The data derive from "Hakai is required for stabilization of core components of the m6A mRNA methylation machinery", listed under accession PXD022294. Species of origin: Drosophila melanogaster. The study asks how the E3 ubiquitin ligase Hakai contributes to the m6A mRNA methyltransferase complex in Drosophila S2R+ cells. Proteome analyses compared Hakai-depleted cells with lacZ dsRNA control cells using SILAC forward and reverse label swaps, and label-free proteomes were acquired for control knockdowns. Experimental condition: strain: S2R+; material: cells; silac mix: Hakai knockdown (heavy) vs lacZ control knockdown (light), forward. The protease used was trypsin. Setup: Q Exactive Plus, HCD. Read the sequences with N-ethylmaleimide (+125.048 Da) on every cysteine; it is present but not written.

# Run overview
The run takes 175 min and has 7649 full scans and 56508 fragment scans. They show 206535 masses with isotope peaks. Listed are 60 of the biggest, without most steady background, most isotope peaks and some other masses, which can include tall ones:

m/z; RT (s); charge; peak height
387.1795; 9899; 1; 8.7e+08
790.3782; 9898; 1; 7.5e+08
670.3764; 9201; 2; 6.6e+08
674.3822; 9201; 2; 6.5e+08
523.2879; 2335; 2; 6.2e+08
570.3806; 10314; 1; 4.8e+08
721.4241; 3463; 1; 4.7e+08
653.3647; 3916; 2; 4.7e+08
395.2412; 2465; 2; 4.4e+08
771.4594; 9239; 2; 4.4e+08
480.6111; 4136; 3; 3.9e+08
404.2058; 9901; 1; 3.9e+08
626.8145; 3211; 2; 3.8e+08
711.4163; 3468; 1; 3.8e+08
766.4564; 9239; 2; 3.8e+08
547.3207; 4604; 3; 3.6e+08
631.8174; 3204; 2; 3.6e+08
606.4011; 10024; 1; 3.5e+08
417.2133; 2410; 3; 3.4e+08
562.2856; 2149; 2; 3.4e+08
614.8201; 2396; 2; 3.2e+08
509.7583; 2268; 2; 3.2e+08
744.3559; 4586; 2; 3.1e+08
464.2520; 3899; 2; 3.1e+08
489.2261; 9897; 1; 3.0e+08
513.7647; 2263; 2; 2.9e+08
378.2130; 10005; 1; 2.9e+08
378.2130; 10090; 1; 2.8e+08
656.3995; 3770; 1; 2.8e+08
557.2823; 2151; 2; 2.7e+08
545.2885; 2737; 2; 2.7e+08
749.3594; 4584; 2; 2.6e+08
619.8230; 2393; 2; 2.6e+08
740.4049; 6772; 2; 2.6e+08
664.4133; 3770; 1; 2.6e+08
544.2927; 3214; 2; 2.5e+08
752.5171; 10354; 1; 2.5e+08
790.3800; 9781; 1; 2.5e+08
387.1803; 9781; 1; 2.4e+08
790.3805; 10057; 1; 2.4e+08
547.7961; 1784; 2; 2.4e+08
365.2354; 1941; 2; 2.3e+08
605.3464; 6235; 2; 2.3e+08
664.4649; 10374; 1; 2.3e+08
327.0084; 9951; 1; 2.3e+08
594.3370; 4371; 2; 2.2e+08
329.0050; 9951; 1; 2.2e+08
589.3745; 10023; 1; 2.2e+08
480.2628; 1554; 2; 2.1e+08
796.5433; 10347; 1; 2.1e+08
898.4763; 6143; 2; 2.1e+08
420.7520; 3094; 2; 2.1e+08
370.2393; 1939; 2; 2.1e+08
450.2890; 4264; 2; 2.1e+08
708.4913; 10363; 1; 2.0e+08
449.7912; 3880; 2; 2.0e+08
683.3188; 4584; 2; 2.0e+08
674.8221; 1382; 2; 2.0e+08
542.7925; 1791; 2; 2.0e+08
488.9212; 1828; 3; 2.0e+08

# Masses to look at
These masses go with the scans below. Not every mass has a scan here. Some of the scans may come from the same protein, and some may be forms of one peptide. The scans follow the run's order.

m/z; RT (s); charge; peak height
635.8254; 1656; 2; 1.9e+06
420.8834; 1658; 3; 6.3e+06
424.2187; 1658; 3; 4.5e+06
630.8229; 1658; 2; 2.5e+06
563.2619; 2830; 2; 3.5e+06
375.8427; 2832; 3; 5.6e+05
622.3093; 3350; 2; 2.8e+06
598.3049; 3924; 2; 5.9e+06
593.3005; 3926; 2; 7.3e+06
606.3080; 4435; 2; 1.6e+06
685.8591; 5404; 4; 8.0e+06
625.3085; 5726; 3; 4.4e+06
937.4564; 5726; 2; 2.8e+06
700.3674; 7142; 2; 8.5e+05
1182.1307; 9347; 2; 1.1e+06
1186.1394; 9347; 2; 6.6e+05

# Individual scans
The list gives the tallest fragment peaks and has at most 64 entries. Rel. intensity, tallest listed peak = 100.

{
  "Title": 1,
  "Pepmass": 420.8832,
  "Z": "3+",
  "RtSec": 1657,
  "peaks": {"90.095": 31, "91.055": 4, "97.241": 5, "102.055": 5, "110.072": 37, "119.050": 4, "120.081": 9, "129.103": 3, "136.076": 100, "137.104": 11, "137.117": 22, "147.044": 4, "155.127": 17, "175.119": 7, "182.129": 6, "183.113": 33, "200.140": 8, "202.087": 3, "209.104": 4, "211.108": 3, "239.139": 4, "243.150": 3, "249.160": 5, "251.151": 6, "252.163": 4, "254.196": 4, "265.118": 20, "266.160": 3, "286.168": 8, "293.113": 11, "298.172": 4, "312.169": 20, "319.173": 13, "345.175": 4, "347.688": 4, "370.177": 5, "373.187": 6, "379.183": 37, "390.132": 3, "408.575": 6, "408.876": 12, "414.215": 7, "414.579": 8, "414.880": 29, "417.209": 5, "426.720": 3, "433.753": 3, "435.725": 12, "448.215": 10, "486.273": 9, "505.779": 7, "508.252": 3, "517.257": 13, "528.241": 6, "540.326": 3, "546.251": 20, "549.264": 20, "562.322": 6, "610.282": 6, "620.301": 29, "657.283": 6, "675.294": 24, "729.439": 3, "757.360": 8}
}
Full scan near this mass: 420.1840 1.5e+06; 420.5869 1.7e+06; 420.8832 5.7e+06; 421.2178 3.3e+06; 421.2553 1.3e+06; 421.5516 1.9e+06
Sequence: QVYLHATEGSR (prob. 0.99)
Peak identities: immonium E = 102.055, immonium H = 110.072, immonium Y = 136.076, y1 = 175.119, a2 = 200.140, int(HA) = 209.104, b2-NH3 = 211.108, int(LH) = 251.151, b5-H2O++ = 312.169, y3 = 319.173, y9+++ = 345.175, b6-H2O++ = 347.688, y7-H2O++ = 370.177, b3-H2O = 373.187, y7++ = 379.183, int(YLH) = 414.215, parent-H2O+++ = 414.880, y8-H2O++ = 426.720, y8++ = 435.725, y4 = 448.215, b4-H2O = 486.273, y9-H2O++ = 508.252, y9++ = 517.257, y5 = 549.264, y6 = 620.301, y7 = 757.360

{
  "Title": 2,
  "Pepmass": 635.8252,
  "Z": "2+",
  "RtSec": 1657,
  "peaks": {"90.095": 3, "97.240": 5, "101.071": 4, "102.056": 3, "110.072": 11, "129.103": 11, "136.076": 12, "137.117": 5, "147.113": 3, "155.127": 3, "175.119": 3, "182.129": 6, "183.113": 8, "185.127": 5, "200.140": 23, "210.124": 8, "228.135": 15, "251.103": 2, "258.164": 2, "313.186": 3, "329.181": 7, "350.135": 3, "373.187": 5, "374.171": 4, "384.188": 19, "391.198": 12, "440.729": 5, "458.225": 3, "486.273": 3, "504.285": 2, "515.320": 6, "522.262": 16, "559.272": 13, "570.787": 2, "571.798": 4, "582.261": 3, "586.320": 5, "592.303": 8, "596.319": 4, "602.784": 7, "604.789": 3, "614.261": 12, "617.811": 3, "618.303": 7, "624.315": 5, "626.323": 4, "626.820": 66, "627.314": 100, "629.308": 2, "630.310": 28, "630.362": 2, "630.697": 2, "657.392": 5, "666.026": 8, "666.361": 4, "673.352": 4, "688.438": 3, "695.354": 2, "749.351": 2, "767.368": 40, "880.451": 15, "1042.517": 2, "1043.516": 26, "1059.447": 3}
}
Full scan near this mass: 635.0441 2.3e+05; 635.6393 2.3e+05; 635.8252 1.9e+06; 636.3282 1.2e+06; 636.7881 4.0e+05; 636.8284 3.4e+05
Against scan 1, this peptide measures about 10.01 Da heavier. Shifted by that mass: that scan's y1 to 185.127, y3 to 329.181, y4 to 458.225, y5 to 559.272, y6 to 630.310.
Sequence: QVYLHATEGSR(+10) (prob. 0.99)
Peak identities: a1 = 101.071, immonium E = 102.056, immonium H = 110.072, immonium Y = 136.076, y1 = 185.127, a2 = 200.140, b2-H2O = 210.124, b2 = 228.135, y3 = 329.181, b3-H2O = 373.187, b3-NH3 = 374.171, y7++ = 384.188, b3 = 391.198, y8++ = 440.729, y4 = 458.225, b4-H2O = 486.273, b4 = 504.285, y9++ = 522.262, y5 = 559.272, y10++ = 571.798, b5-NH3 = 624.315, parent-H2O++ = 626.820, parent-NH3++ = 627.314, y6 = 630.310, b6-NH3 = 695.354, y7-H2O = 749.351, y7 = 767.368, y8 = 880.451, y9 = 1043.516

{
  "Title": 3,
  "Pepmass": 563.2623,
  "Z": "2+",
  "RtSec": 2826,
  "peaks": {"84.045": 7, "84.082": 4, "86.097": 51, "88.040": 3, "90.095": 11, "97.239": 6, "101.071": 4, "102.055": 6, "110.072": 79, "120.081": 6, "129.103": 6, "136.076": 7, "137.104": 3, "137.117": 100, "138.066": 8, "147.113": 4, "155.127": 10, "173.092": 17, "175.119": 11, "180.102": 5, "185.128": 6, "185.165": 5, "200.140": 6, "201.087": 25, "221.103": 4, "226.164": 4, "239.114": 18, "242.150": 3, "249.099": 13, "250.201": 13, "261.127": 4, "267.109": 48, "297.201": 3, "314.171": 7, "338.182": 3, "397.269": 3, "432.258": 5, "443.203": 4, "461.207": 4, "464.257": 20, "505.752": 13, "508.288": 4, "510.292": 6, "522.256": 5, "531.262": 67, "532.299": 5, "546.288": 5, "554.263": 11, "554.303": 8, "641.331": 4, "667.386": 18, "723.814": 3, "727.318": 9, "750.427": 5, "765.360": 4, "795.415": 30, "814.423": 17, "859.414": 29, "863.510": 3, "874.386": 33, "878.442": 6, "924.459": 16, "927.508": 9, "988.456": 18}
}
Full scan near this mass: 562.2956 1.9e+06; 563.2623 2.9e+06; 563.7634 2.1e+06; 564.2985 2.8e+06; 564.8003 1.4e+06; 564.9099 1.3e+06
Sequence: HEGFM(ox)GLYR (prob. 0.99)
Peak identities: immonium E-H2O = 84.045, immonium L/I = 86.097, immonium E = 102.055, immonium H = 110.072, immonium F = 120.081, immonium Y = 136.076, y1 = 175.119, a2 = 239.114, b2-H2O = 249.099, b2 = 267.109, y2 = 338.182, y4 = 508.288, parent-CH4SO++ = 531.262, y7-CH4SO = 795.415, y7 = 859.414, y8-CH4SO = 924.459, y8 = 988.456

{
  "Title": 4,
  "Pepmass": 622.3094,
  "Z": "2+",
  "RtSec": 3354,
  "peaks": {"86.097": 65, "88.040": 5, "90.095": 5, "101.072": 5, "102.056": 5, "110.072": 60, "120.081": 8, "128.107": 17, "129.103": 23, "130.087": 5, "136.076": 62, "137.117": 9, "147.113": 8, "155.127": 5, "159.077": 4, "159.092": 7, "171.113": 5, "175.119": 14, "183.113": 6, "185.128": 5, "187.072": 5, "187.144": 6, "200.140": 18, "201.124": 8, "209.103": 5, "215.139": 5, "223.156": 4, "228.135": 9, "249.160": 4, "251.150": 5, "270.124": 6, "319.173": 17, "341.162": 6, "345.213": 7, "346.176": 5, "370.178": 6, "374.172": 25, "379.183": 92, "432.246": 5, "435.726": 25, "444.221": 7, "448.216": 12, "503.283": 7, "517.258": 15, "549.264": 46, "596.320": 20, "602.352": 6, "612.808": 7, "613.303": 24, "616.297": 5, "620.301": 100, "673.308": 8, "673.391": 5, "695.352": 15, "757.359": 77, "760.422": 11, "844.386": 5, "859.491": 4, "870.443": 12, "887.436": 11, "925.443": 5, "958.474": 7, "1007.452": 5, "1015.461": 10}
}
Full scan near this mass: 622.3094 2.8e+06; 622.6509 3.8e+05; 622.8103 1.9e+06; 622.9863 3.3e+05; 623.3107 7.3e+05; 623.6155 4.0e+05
Compared with scan 1, the neutral mass is about 17.02 Da lighter. Shared peaks include scan 1's y3, y4, y5, y6, y7, y7++, y8++ and y9++.
Sequence: (pyro)-QVYLHATEGSR (prob. 0.99)
Peak identities: immonium L/I = 86.097, immonium Q = 101.072, immonium E = 102.056, immonium H = 110.072, immonium Y = 136.076, int(EG-CO) = 159.077, y1 = 175.119, a2 = 183.113, int(EG) = 187.072, int(HA) = 209.103, int(LH-CO) = 223.156, int(LH) = 251.150, y3 = 319.173, a3 = 346.176, y7-H2O++ = 370.178, b3 = 374.172, y7++ = 379.183, y8++ = 435.726, y4 = 448.216, y9++ = 517.258, y5 = 549.264, parent-H2O++ = 613.303, y6 = 620.301, b6 = 695.352, y7 = 757.359, y8 = 870.443, b8 = 925.443

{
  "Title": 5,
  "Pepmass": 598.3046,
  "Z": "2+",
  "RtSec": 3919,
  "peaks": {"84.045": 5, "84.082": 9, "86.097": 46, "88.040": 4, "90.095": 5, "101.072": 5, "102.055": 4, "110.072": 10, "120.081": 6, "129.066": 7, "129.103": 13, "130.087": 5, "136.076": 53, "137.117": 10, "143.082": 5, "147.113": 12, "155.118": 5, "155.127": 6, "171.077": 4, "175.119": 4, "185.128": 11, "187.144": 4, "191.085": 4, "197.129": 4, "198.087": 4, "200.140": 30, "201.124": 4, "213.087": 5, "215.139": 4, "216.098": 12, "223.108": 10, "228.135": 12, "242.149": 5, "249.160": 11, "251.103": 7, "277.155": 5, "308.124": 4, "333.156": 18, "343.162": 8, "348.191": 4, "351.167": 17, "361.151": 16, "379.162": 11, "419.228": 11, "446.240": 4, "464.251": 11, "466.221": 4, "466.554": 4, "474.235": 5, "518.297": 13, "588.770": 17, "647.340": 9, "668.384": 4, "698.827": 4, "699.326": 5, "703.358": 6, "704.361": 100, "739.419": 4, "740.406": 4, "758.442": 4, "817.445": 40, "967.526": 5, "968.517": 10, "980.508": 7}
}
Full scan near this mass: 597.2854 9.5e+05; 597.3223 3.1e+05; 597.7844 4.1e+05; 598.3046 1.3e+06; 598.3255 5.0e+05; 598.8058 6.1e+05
Sequence: AGSYIGEVAYR(+10) (prob. 0.99)
Peak identities: immonium E-H2O = 84.045, immonium L/I = 86.097, a2 = 101.072, immonium E = 102.055, b2 = 129.066, immonium Y = 136.076, y1 = 185.128, b3-H2O = 198.087, b3 = 216.098, int(SY-CO) = 223.108, int(YI-CO) = 249.160, int(SY) = 251.103, int(YI) = 277.155, int(GSY) = 308.124, y2 = 348.191, a4 = 351.167, b4-H2O = 361.151, b4 = 379.162, y3 = 419.228, b5-H2O = 474.235, y4 = 518.297, y5 = 647.340, y6 = 704.361, y7 = 817.445, y8 = 980.508

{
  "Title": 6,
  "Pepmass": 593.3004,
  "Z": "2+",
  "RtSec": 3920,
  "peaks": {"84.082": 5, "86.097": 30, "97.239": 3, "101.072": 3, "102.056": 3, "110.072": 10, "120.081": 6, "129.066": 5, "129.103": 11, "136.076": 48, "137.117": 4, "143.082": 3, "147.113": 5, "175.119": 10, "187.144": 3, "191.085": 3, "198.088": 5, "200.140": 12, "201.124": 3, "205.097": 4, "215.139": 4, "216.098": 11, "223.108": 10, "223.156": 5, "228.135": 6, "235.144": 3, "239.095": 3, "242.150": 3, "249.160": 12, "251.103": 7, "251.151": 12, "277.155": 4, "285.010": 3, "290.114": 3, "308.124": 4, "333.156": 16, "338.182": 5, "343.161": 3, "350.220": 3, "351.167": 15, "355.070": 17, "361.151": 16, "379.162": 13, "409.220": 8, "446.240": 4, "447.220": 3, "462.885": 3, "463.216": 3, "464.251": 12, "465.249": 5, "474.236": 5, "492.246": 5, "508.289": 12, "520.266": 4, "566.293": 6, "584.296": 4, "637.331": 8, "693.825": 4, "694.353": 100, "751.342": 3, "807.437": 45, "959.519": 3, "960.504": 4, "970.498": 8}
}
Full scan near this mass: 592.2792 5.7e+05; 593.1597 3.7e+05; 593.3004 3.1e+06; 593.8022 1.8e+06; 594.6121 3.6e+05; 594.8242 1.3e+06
Relative to scan 5, the neutral mass is about 10.01 Da lighter. The peaks in common include that scan's b2, b3 and b4. Shifted by that mass: that scan's y1 to 175.119, y2 to 338.182, y3 to 409.220, y4 to 508.289, y5 to 637.331.
Sequence: AGSYIGEVAYR (prob. 0.99)
Peak identities: immonium L/I = 86.097, a2 = 101.072, immonium E = 102.056, b2 = 129.066, immonium Y = 136.076, y1 = 175.119, b3-H2O = 198.088, b3 = 216.098, int(SY-CO) = 223.108, int(YI-CO) = 249.160, int(SY) = 251.103, int(YI) = 277.155, int(GSY-H2O) = 290.114, int(GSY) = 308.124, y2 = 338.182, a4 = 351.167, b4-H2O = 361.151, b4 = 379.162, y3 = 409.220, int(YIGE) = 463.216, a5 = 464.251, b5-H2O = 474.236, b5 = 492.246, y4 = 508.289, y9-H2O++ = 520.266, parent-H2O++ = 584.296, y5 = 637.331, y6 = 694.353, y7 = 807.437, y8 = 970.498

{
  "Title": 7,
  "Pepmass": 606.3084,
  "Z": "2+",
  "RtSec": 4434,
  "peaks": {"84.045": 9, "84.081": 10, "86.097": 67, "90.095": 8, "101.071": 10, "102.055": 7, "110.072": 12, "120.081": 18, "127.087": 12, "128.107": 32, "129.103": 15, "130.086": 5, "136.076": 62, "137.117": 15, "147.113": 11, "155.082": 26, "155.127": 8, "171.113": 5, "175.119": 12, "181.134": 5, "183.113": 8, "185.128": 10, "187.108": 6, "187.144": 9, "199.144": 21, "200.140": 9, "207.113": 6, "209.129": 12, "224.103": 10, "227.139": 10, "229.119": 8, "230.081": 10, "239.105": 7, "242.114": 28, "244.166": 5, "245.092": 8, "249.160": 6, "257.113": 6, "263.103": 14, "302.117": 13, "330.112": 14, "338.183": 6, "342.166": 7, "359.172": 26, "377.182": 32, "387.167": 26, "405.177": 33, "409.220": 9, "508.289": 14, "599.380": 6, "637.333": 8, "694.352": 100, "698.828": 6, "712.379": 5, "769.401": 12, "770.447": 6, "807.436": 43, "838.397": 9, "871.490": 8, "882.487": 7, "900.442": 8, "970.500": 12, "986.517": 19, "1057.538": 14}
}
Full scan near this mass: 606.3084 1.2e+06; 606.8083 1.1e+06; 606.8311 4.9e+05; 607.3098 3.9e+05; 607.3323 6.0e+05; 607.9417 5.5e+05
Compared with scan 6, the neutral mass is about 26.02 Da heavier. Recurring here: that scan's y1, y2, y3, y4, y5, y6, y7 and y8. Moved by the same mass: that scan's b2 to 155.082, b3 to 242.114, b4 to 405.177.
Sequence: (+26)-AGSYIGEVAYR (prob. 0.85)
Peak identities: immonium E-H2O = 84.045, immonium L/I = 86.097, immonium E = 102.055, a2 = 127.087, immonium Y = 136.076, b2 = 155.082, int(IG) = 171.113, y1 = 175.119, b3-H2O = 224.103, int(EV) = 229.119, b3 = 242.114, y2 = 338.183, a4 = 377.182, b4-H2O = 387.167, b4 = 405.177, y3 = 409.220, y4 = 508.289, y5 = 637.333, y6 = 694.352, y7 = 807.436, y8 = 970.500, y9 = 1057.538

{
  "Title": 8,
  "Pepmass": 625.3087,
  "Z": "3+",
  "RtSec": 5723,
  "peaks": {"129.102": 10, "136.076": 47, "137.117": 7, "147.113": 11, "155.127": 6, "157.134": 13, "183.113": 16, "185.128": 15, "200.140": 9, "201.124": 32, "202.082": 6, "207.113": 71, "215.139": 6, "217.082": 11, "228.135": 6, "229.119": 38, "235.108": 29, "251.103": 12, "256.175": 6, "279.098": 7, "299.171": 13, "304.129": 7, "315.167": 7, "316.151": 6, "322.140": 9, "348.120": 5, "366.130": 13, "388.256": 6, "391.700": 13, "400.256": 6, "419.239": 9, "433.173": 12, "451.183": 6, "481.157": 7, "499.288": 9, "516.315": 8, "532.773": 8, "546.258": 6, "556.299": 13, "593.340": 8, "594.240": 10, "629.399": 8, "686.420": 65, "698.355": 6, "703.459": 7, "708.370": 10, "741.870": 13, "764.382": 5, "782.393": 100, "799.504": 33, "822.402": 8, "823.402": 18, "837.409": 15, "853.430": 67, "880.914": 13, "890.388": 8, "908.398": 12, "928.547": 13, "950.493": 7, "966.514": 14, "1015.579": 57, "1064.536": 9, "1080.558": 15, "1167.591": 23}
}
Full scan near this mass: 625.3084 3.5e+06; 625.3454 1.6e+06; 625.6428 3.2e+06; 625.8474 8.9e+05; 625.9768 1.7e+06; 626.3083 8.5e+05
Sequence: IDYSDLSNIAPEHYTK(+8) (prob. 0.99)
Peak identities: immonium Y = 136.076, y1-H2O = 137.117, y1 = 155.127, int(IA-CO) = 157.134, int(IA) = 185.128, int(NI-CO) = 200.140, a2 = 201.124, int(SN) = 202.082, int(NI) = 228.135, b2 = 229.119, int(YS) = 251.103, y2 = 256.175, int(DY) = 279.098, int(NIA) = 299.171, int(LSN) = 315.167, int(SDL) = 316.151, int(DYS-H2O) = 348.120, int(DYS) = 366.130, y6++ = 391.700, y3 = 419.239, int(DYSD) = 481.157, y4 = 556.299, b5 = 594.240, y12++ = 698.355, y13++ = 741.870, y6-H2O = 764.382, y6 = 782.393, y14++ = 823.402, y7 = 853.430, y15++ = 880.914, b8-H2O = 890.388, b8 = 908.398, y8 = 966.514, y9 = 1080.558, y10 = 1167.591

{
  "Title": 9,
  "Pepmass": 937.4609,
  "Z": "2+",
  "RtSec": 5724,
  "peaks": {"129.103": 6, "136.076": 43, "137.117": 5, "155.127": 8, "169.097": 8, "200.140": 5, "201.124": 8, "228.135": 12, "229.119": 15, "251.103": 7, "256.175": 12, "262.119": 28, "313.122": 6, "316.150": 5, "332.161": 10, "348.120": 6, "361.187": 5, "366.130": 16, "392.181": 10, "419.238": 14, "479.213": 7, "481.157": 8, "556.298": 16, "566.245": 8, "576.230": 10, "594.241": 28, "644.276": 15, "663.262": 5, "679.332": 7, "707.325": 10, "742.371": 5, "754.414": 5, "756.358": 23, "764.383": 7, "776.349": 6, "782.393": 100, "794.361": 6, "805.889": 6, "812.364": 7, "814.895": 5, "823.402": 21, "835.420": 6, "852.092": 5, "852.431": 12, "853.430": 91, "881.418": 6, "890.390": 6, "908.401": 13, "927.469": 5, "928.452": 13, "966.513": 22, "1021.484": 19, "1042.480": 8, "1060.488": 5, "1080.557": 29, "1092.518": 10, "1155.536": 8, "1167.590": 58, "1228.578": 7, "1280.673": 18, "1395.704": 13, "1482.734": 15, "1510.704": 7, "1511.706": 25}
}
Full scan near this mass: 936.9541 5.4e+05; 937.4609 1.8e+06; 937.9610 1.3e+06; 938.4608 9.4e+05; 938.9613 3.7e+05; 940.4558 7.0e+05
The same neutral mass as scan 8, at another charge and at about the same time. Shared peaks include scan 8's y3, y4, y6, y7, y8, y9, y10 and y14++.
Sequence: IDYSDLSNIAPEHYTK(+8) (prob. 0.99)
Peak identities: immonium Y = 136.076, y1-H2O = 137.117, y1 = 155.127, int(AP) = 169.097, int(NI-CO) = 200.140, a2 = 201.124, int(NI) = 228.135, b2 = 229.119, int(YS) = 251.103, y2 = 256.175, int(SDL) = 316.150, int(DYS-H2O) = 348.120, int(DYS) = 366.130, b3 = 392.181, y3 = 419.238, b4 = 479.213, int(DYSD) = 481.157, y4 = 556.298, a5 = 566.245, b5-H2O = 576.230, b5 = 594.241, a6 = 679.332, b6 = 707.325, y6-H2O = 764.383, b7-H2O = 776.349, y6 = 782.393, b7 = 794.361, y14-NH3++ = 814.895, y14++ = 823.402, y7-H2O = 835.420, y7 = 853.430, b8-H2O = 890.390, b8 = 908.401, parent-H2O++ = 928.452, y8 = 966.513, b9 = 1021.484, y9 = 1080.557, b10 = 1092.518, y10 = 1167.590, y11 = 1280.673, y12 = 1395.704, y13 = 1482.734

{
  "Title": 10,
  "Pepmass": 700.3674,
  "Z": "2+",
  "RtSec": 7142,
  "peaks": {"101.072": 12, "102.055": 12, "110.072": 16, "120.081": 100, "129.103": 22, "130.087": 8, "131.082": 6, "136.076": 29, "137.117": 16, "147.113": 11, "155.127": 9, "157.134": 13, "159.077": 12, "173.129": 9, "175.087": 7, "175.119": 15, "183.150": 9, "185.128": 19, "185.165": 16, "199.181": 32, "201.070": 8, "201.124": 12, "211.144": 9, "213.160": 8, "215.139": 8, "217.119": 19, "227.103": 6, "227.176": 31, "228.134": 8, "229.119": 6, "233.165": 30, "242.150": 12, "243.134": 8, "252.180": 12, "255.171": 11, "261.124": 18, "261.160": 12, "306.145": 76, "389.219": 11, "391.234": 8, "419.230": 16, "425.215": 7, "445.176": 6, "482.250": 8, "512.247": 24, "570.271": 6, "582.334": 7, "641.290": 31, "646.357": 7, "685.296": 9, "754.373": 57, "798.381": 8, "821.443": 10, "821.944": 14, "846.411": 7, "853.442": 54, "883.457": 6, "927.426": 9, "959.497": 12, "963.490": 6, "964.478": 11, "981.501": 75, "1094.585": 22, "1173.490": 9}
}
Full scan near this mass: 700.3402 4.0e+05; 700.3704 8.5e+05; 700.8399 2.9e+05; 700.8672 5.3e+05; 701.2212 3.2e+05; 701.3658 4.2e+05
Sequence: SAFIQVLESSYR (prob. 0.99)
Peak identities: immonium Q = 101.072, immonium E = 102.055, immonium F = 120.081, a2 = 131.082, immonium Y = 136.076, b2 = 159.077, y1 = 175.119, int(VL-CO) = 185.165, int(VL) = 213.160, int(LE-CO) = 215.139, int(QV) = 228.134, int(FI-CO) = 233.165, int(IQ) = 242.150, int(LE) = 243.134, int(FI) = 261.160, b3 = 306.145, int(FIQ) = 389.219, a4 = 391.234, b4 = 419.230, y3 = 425.215, y8-H2O++ = 482.250, y4 = 512.247, y5 = 641.290, b6 = 646.357, y6 = 754.373, y7 = 853.442, y8-H2O = 963.490, y8-NH3 = 964.478, y8 = 981.501, y9 = 1094.585

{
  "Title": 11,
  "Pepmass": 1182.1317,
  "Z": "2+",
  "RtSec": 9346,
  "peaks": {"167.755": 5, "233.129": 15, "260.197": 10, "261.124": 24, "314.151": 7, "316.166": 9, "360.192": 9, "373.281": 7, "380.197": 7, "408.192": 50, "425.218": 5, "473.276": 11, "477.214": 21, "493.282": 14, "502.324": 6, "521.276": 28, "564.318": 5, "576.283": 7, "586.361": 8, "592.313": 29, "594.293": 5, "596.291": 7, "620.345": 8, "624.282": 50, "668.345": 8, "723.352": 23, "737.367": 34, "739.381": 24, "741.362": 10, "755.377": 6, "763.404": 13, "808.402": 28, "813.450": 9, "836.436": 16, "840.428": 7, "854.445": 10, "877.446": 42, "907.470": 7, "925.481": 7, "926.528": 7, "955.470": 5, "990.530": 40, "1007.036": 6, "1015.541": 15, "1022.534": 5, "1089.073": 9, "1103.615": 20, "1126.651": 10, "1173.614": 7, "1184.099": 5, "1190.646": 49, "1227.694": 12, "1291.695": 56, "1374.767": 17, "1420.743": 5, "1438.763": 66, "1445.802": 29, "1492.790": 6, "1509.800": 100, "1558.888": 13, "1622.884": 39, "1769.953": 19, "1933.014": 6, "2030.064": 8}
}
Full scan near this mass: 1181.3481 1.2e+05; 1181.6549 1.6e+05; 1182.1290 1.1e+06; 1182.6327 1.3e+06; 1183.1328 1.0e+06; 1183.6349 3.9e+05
Sequence: VSFPYFIAFTSLLNNM(ox)ELIK (prob. 0.90)
Peak identities: int(PY-CO) = 233.129, y2 = 260.197, int(PY) = 261.124, b3-H2O = 316.166, y3 = 373.281, int(FPY) = 408.192, y4 = 502.324, int(PYFI) = 521.276, b5-H2O = 576.283, int(PYFIA) = 592.313, b5 = 594.293, b6-H2O = 723.352, int(PYFIAF) = 739.381, b6 = 741.362, y6 = 763.404, y7-CH4SO = 813.450, b7-H2O = 836.436, b7 = 854.445, y7 = 877.446, b8-H2O = 907.470, b8 = 925.481, y8-CH4SO = 926.528, y8 = 990.530, y17++ = 1015.541, y18++ = 1089.073, y9 = 1103.615, y10-CH4SO = 1126.651, y10 = 1190.646, y11-CH4SO = 1227.694, y11 = 1291.695, y12-CH4SO = 1374.767, y12-H2O = 1420.743, y12 = 1438.763, y13-CH4SO = 1445.802, y13 = 1509.800, y14-CH4SO = 1558.888, y14 = 1622.884, y15 = 1769.953, y16 = 1933.014, y17 = 2030.064

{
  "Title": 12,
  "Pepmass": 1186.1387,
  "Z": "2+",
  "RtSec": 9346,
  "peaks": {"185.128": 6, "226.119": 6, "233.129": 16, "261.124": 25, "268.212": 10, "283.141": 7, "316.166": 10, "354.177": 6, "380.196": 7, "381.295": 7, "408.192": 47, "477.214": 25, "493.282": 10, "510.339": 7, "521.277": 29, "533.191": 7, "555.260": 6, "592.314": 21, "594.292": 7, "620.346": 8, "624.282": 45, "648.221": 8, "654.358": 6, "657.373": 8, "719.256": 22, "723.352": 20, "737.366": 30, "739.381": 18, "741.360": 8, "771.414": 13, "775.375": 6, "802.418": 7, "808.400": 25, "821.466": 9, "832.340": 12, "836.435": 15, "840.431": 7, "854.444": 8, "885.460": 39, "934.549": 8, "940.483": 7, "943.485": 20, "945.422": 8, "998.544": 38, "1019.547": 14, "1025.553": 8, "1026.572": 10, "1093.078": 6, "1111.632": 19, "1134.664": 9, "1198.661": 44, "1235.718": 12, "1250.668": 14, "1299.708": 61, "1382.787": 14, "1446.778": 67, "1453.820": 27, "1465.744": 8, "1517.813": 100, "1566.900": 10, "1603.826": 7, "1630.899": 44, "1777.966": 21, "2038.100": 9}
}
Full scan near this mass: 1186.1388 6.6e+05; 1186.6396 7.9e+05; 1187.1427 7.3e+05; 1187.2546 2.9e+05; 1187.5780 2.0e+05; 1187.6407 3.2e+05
Compared with scan 11, the neutral mass is about 8.01 Da heavier. The peaks in common include that scan's b5, b6 and b7. Moved by the same mass: that scan's y2 to 268.212, y3 to 381.295, y4 to 510.339, y6 to 771.414, y7 to 885.460.
Sequence: VSFPYFIAFTSLLNNM(ox)ELIK(+8) (prob. 0.90)
Peak identities: int(IA) = 185.128, int(PY-CO) = 233.129, int(PY) = 261.124, y2 = 268.212, b3-H2O = 316.166, y3 = 381.295, int(FPY) = 408.192, y4 = 510.339, int(PYFI) = 521.277, int(FPYF) = 555.260, int(PYFIA) = 592.314, b5 = 594.292, y5 = 657.373, b6-H2O = 723.352, int(PYFIAF) = 739.381, b6 = 741.360, y6 = 771.414, y7-CH4SO = 821.466, b7-H2O = 836.435, b7 = 854.444, y7 = 885.460, y8-CH4SO = 934.549, y8 = 998.544, y17++ = 1019.547, y18++ = 1093.078, y9 = 1111.632, y10-CH4SO = 1134.664, y10 = 1198.661, y11-CH4SO = 1235.718, y11 = 1299.708, y12-CH4SO = 1382.787, y12 = 1446.778, y13-CH4SO = 1453.820, y13 = 1517.813, y14-CH4SO = 1566.900, y14 = 1630.899, y15 = 1777.966, y17 = 2038.100

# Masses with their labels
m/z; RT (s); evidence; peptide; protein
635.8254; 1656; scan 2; QVYLHATEGSR(+10); Aralar
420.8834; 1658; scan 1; QVYLHATEGSR; Aralar
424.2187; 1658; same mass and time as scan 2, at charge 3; QVYLHATEGSR(+10); Aralar
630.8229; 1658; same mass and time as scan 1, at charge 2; QVYLHATEGSR; Aralar
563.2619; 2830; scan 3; HEGFM(ox)GLYR; Aralar
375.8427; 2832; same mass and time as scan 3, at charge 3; HEGFM(ox)GLYR; Aralar
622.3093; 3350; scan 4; (pyro)-QVYLHATEGSR; Aralar
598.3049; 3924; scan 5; AGSYIGEVAYR(+10); Aralar
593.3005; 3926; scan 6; AGSYIGEVAYR; Aralar
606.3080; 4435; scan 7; (+26)-AGSYIGEVAYR; Aralar
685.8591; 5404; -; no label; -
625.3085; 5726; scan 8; IDYSDLSNIAPEHYTK(+8); Aralar
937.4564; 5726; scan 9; IDYSDLSNIAPEHYTK(+8); Aralar
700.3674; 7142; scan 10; SAFIQVLESSYR; Aralar
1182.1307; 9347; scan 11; VSFPYFIAFTSLLNNM(ox)ELIK; Aralar
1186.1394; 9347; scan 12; VSFPYFIAFTSLLNNM(ox)ELIK(+8); Aralar

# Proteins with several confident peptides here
- Scans 1, 2, 3, 4, 5, 6, 7, 8, 9, 10, 11 and 12: 6 peptides of Electrogenic aspartate/glutamate antiporter Aralar, mitochondrial (Aralar, Q9VA73). These scans cover residues 230-260, 300-315, 334-345, 375-385 and 397-405 of its 695 residues.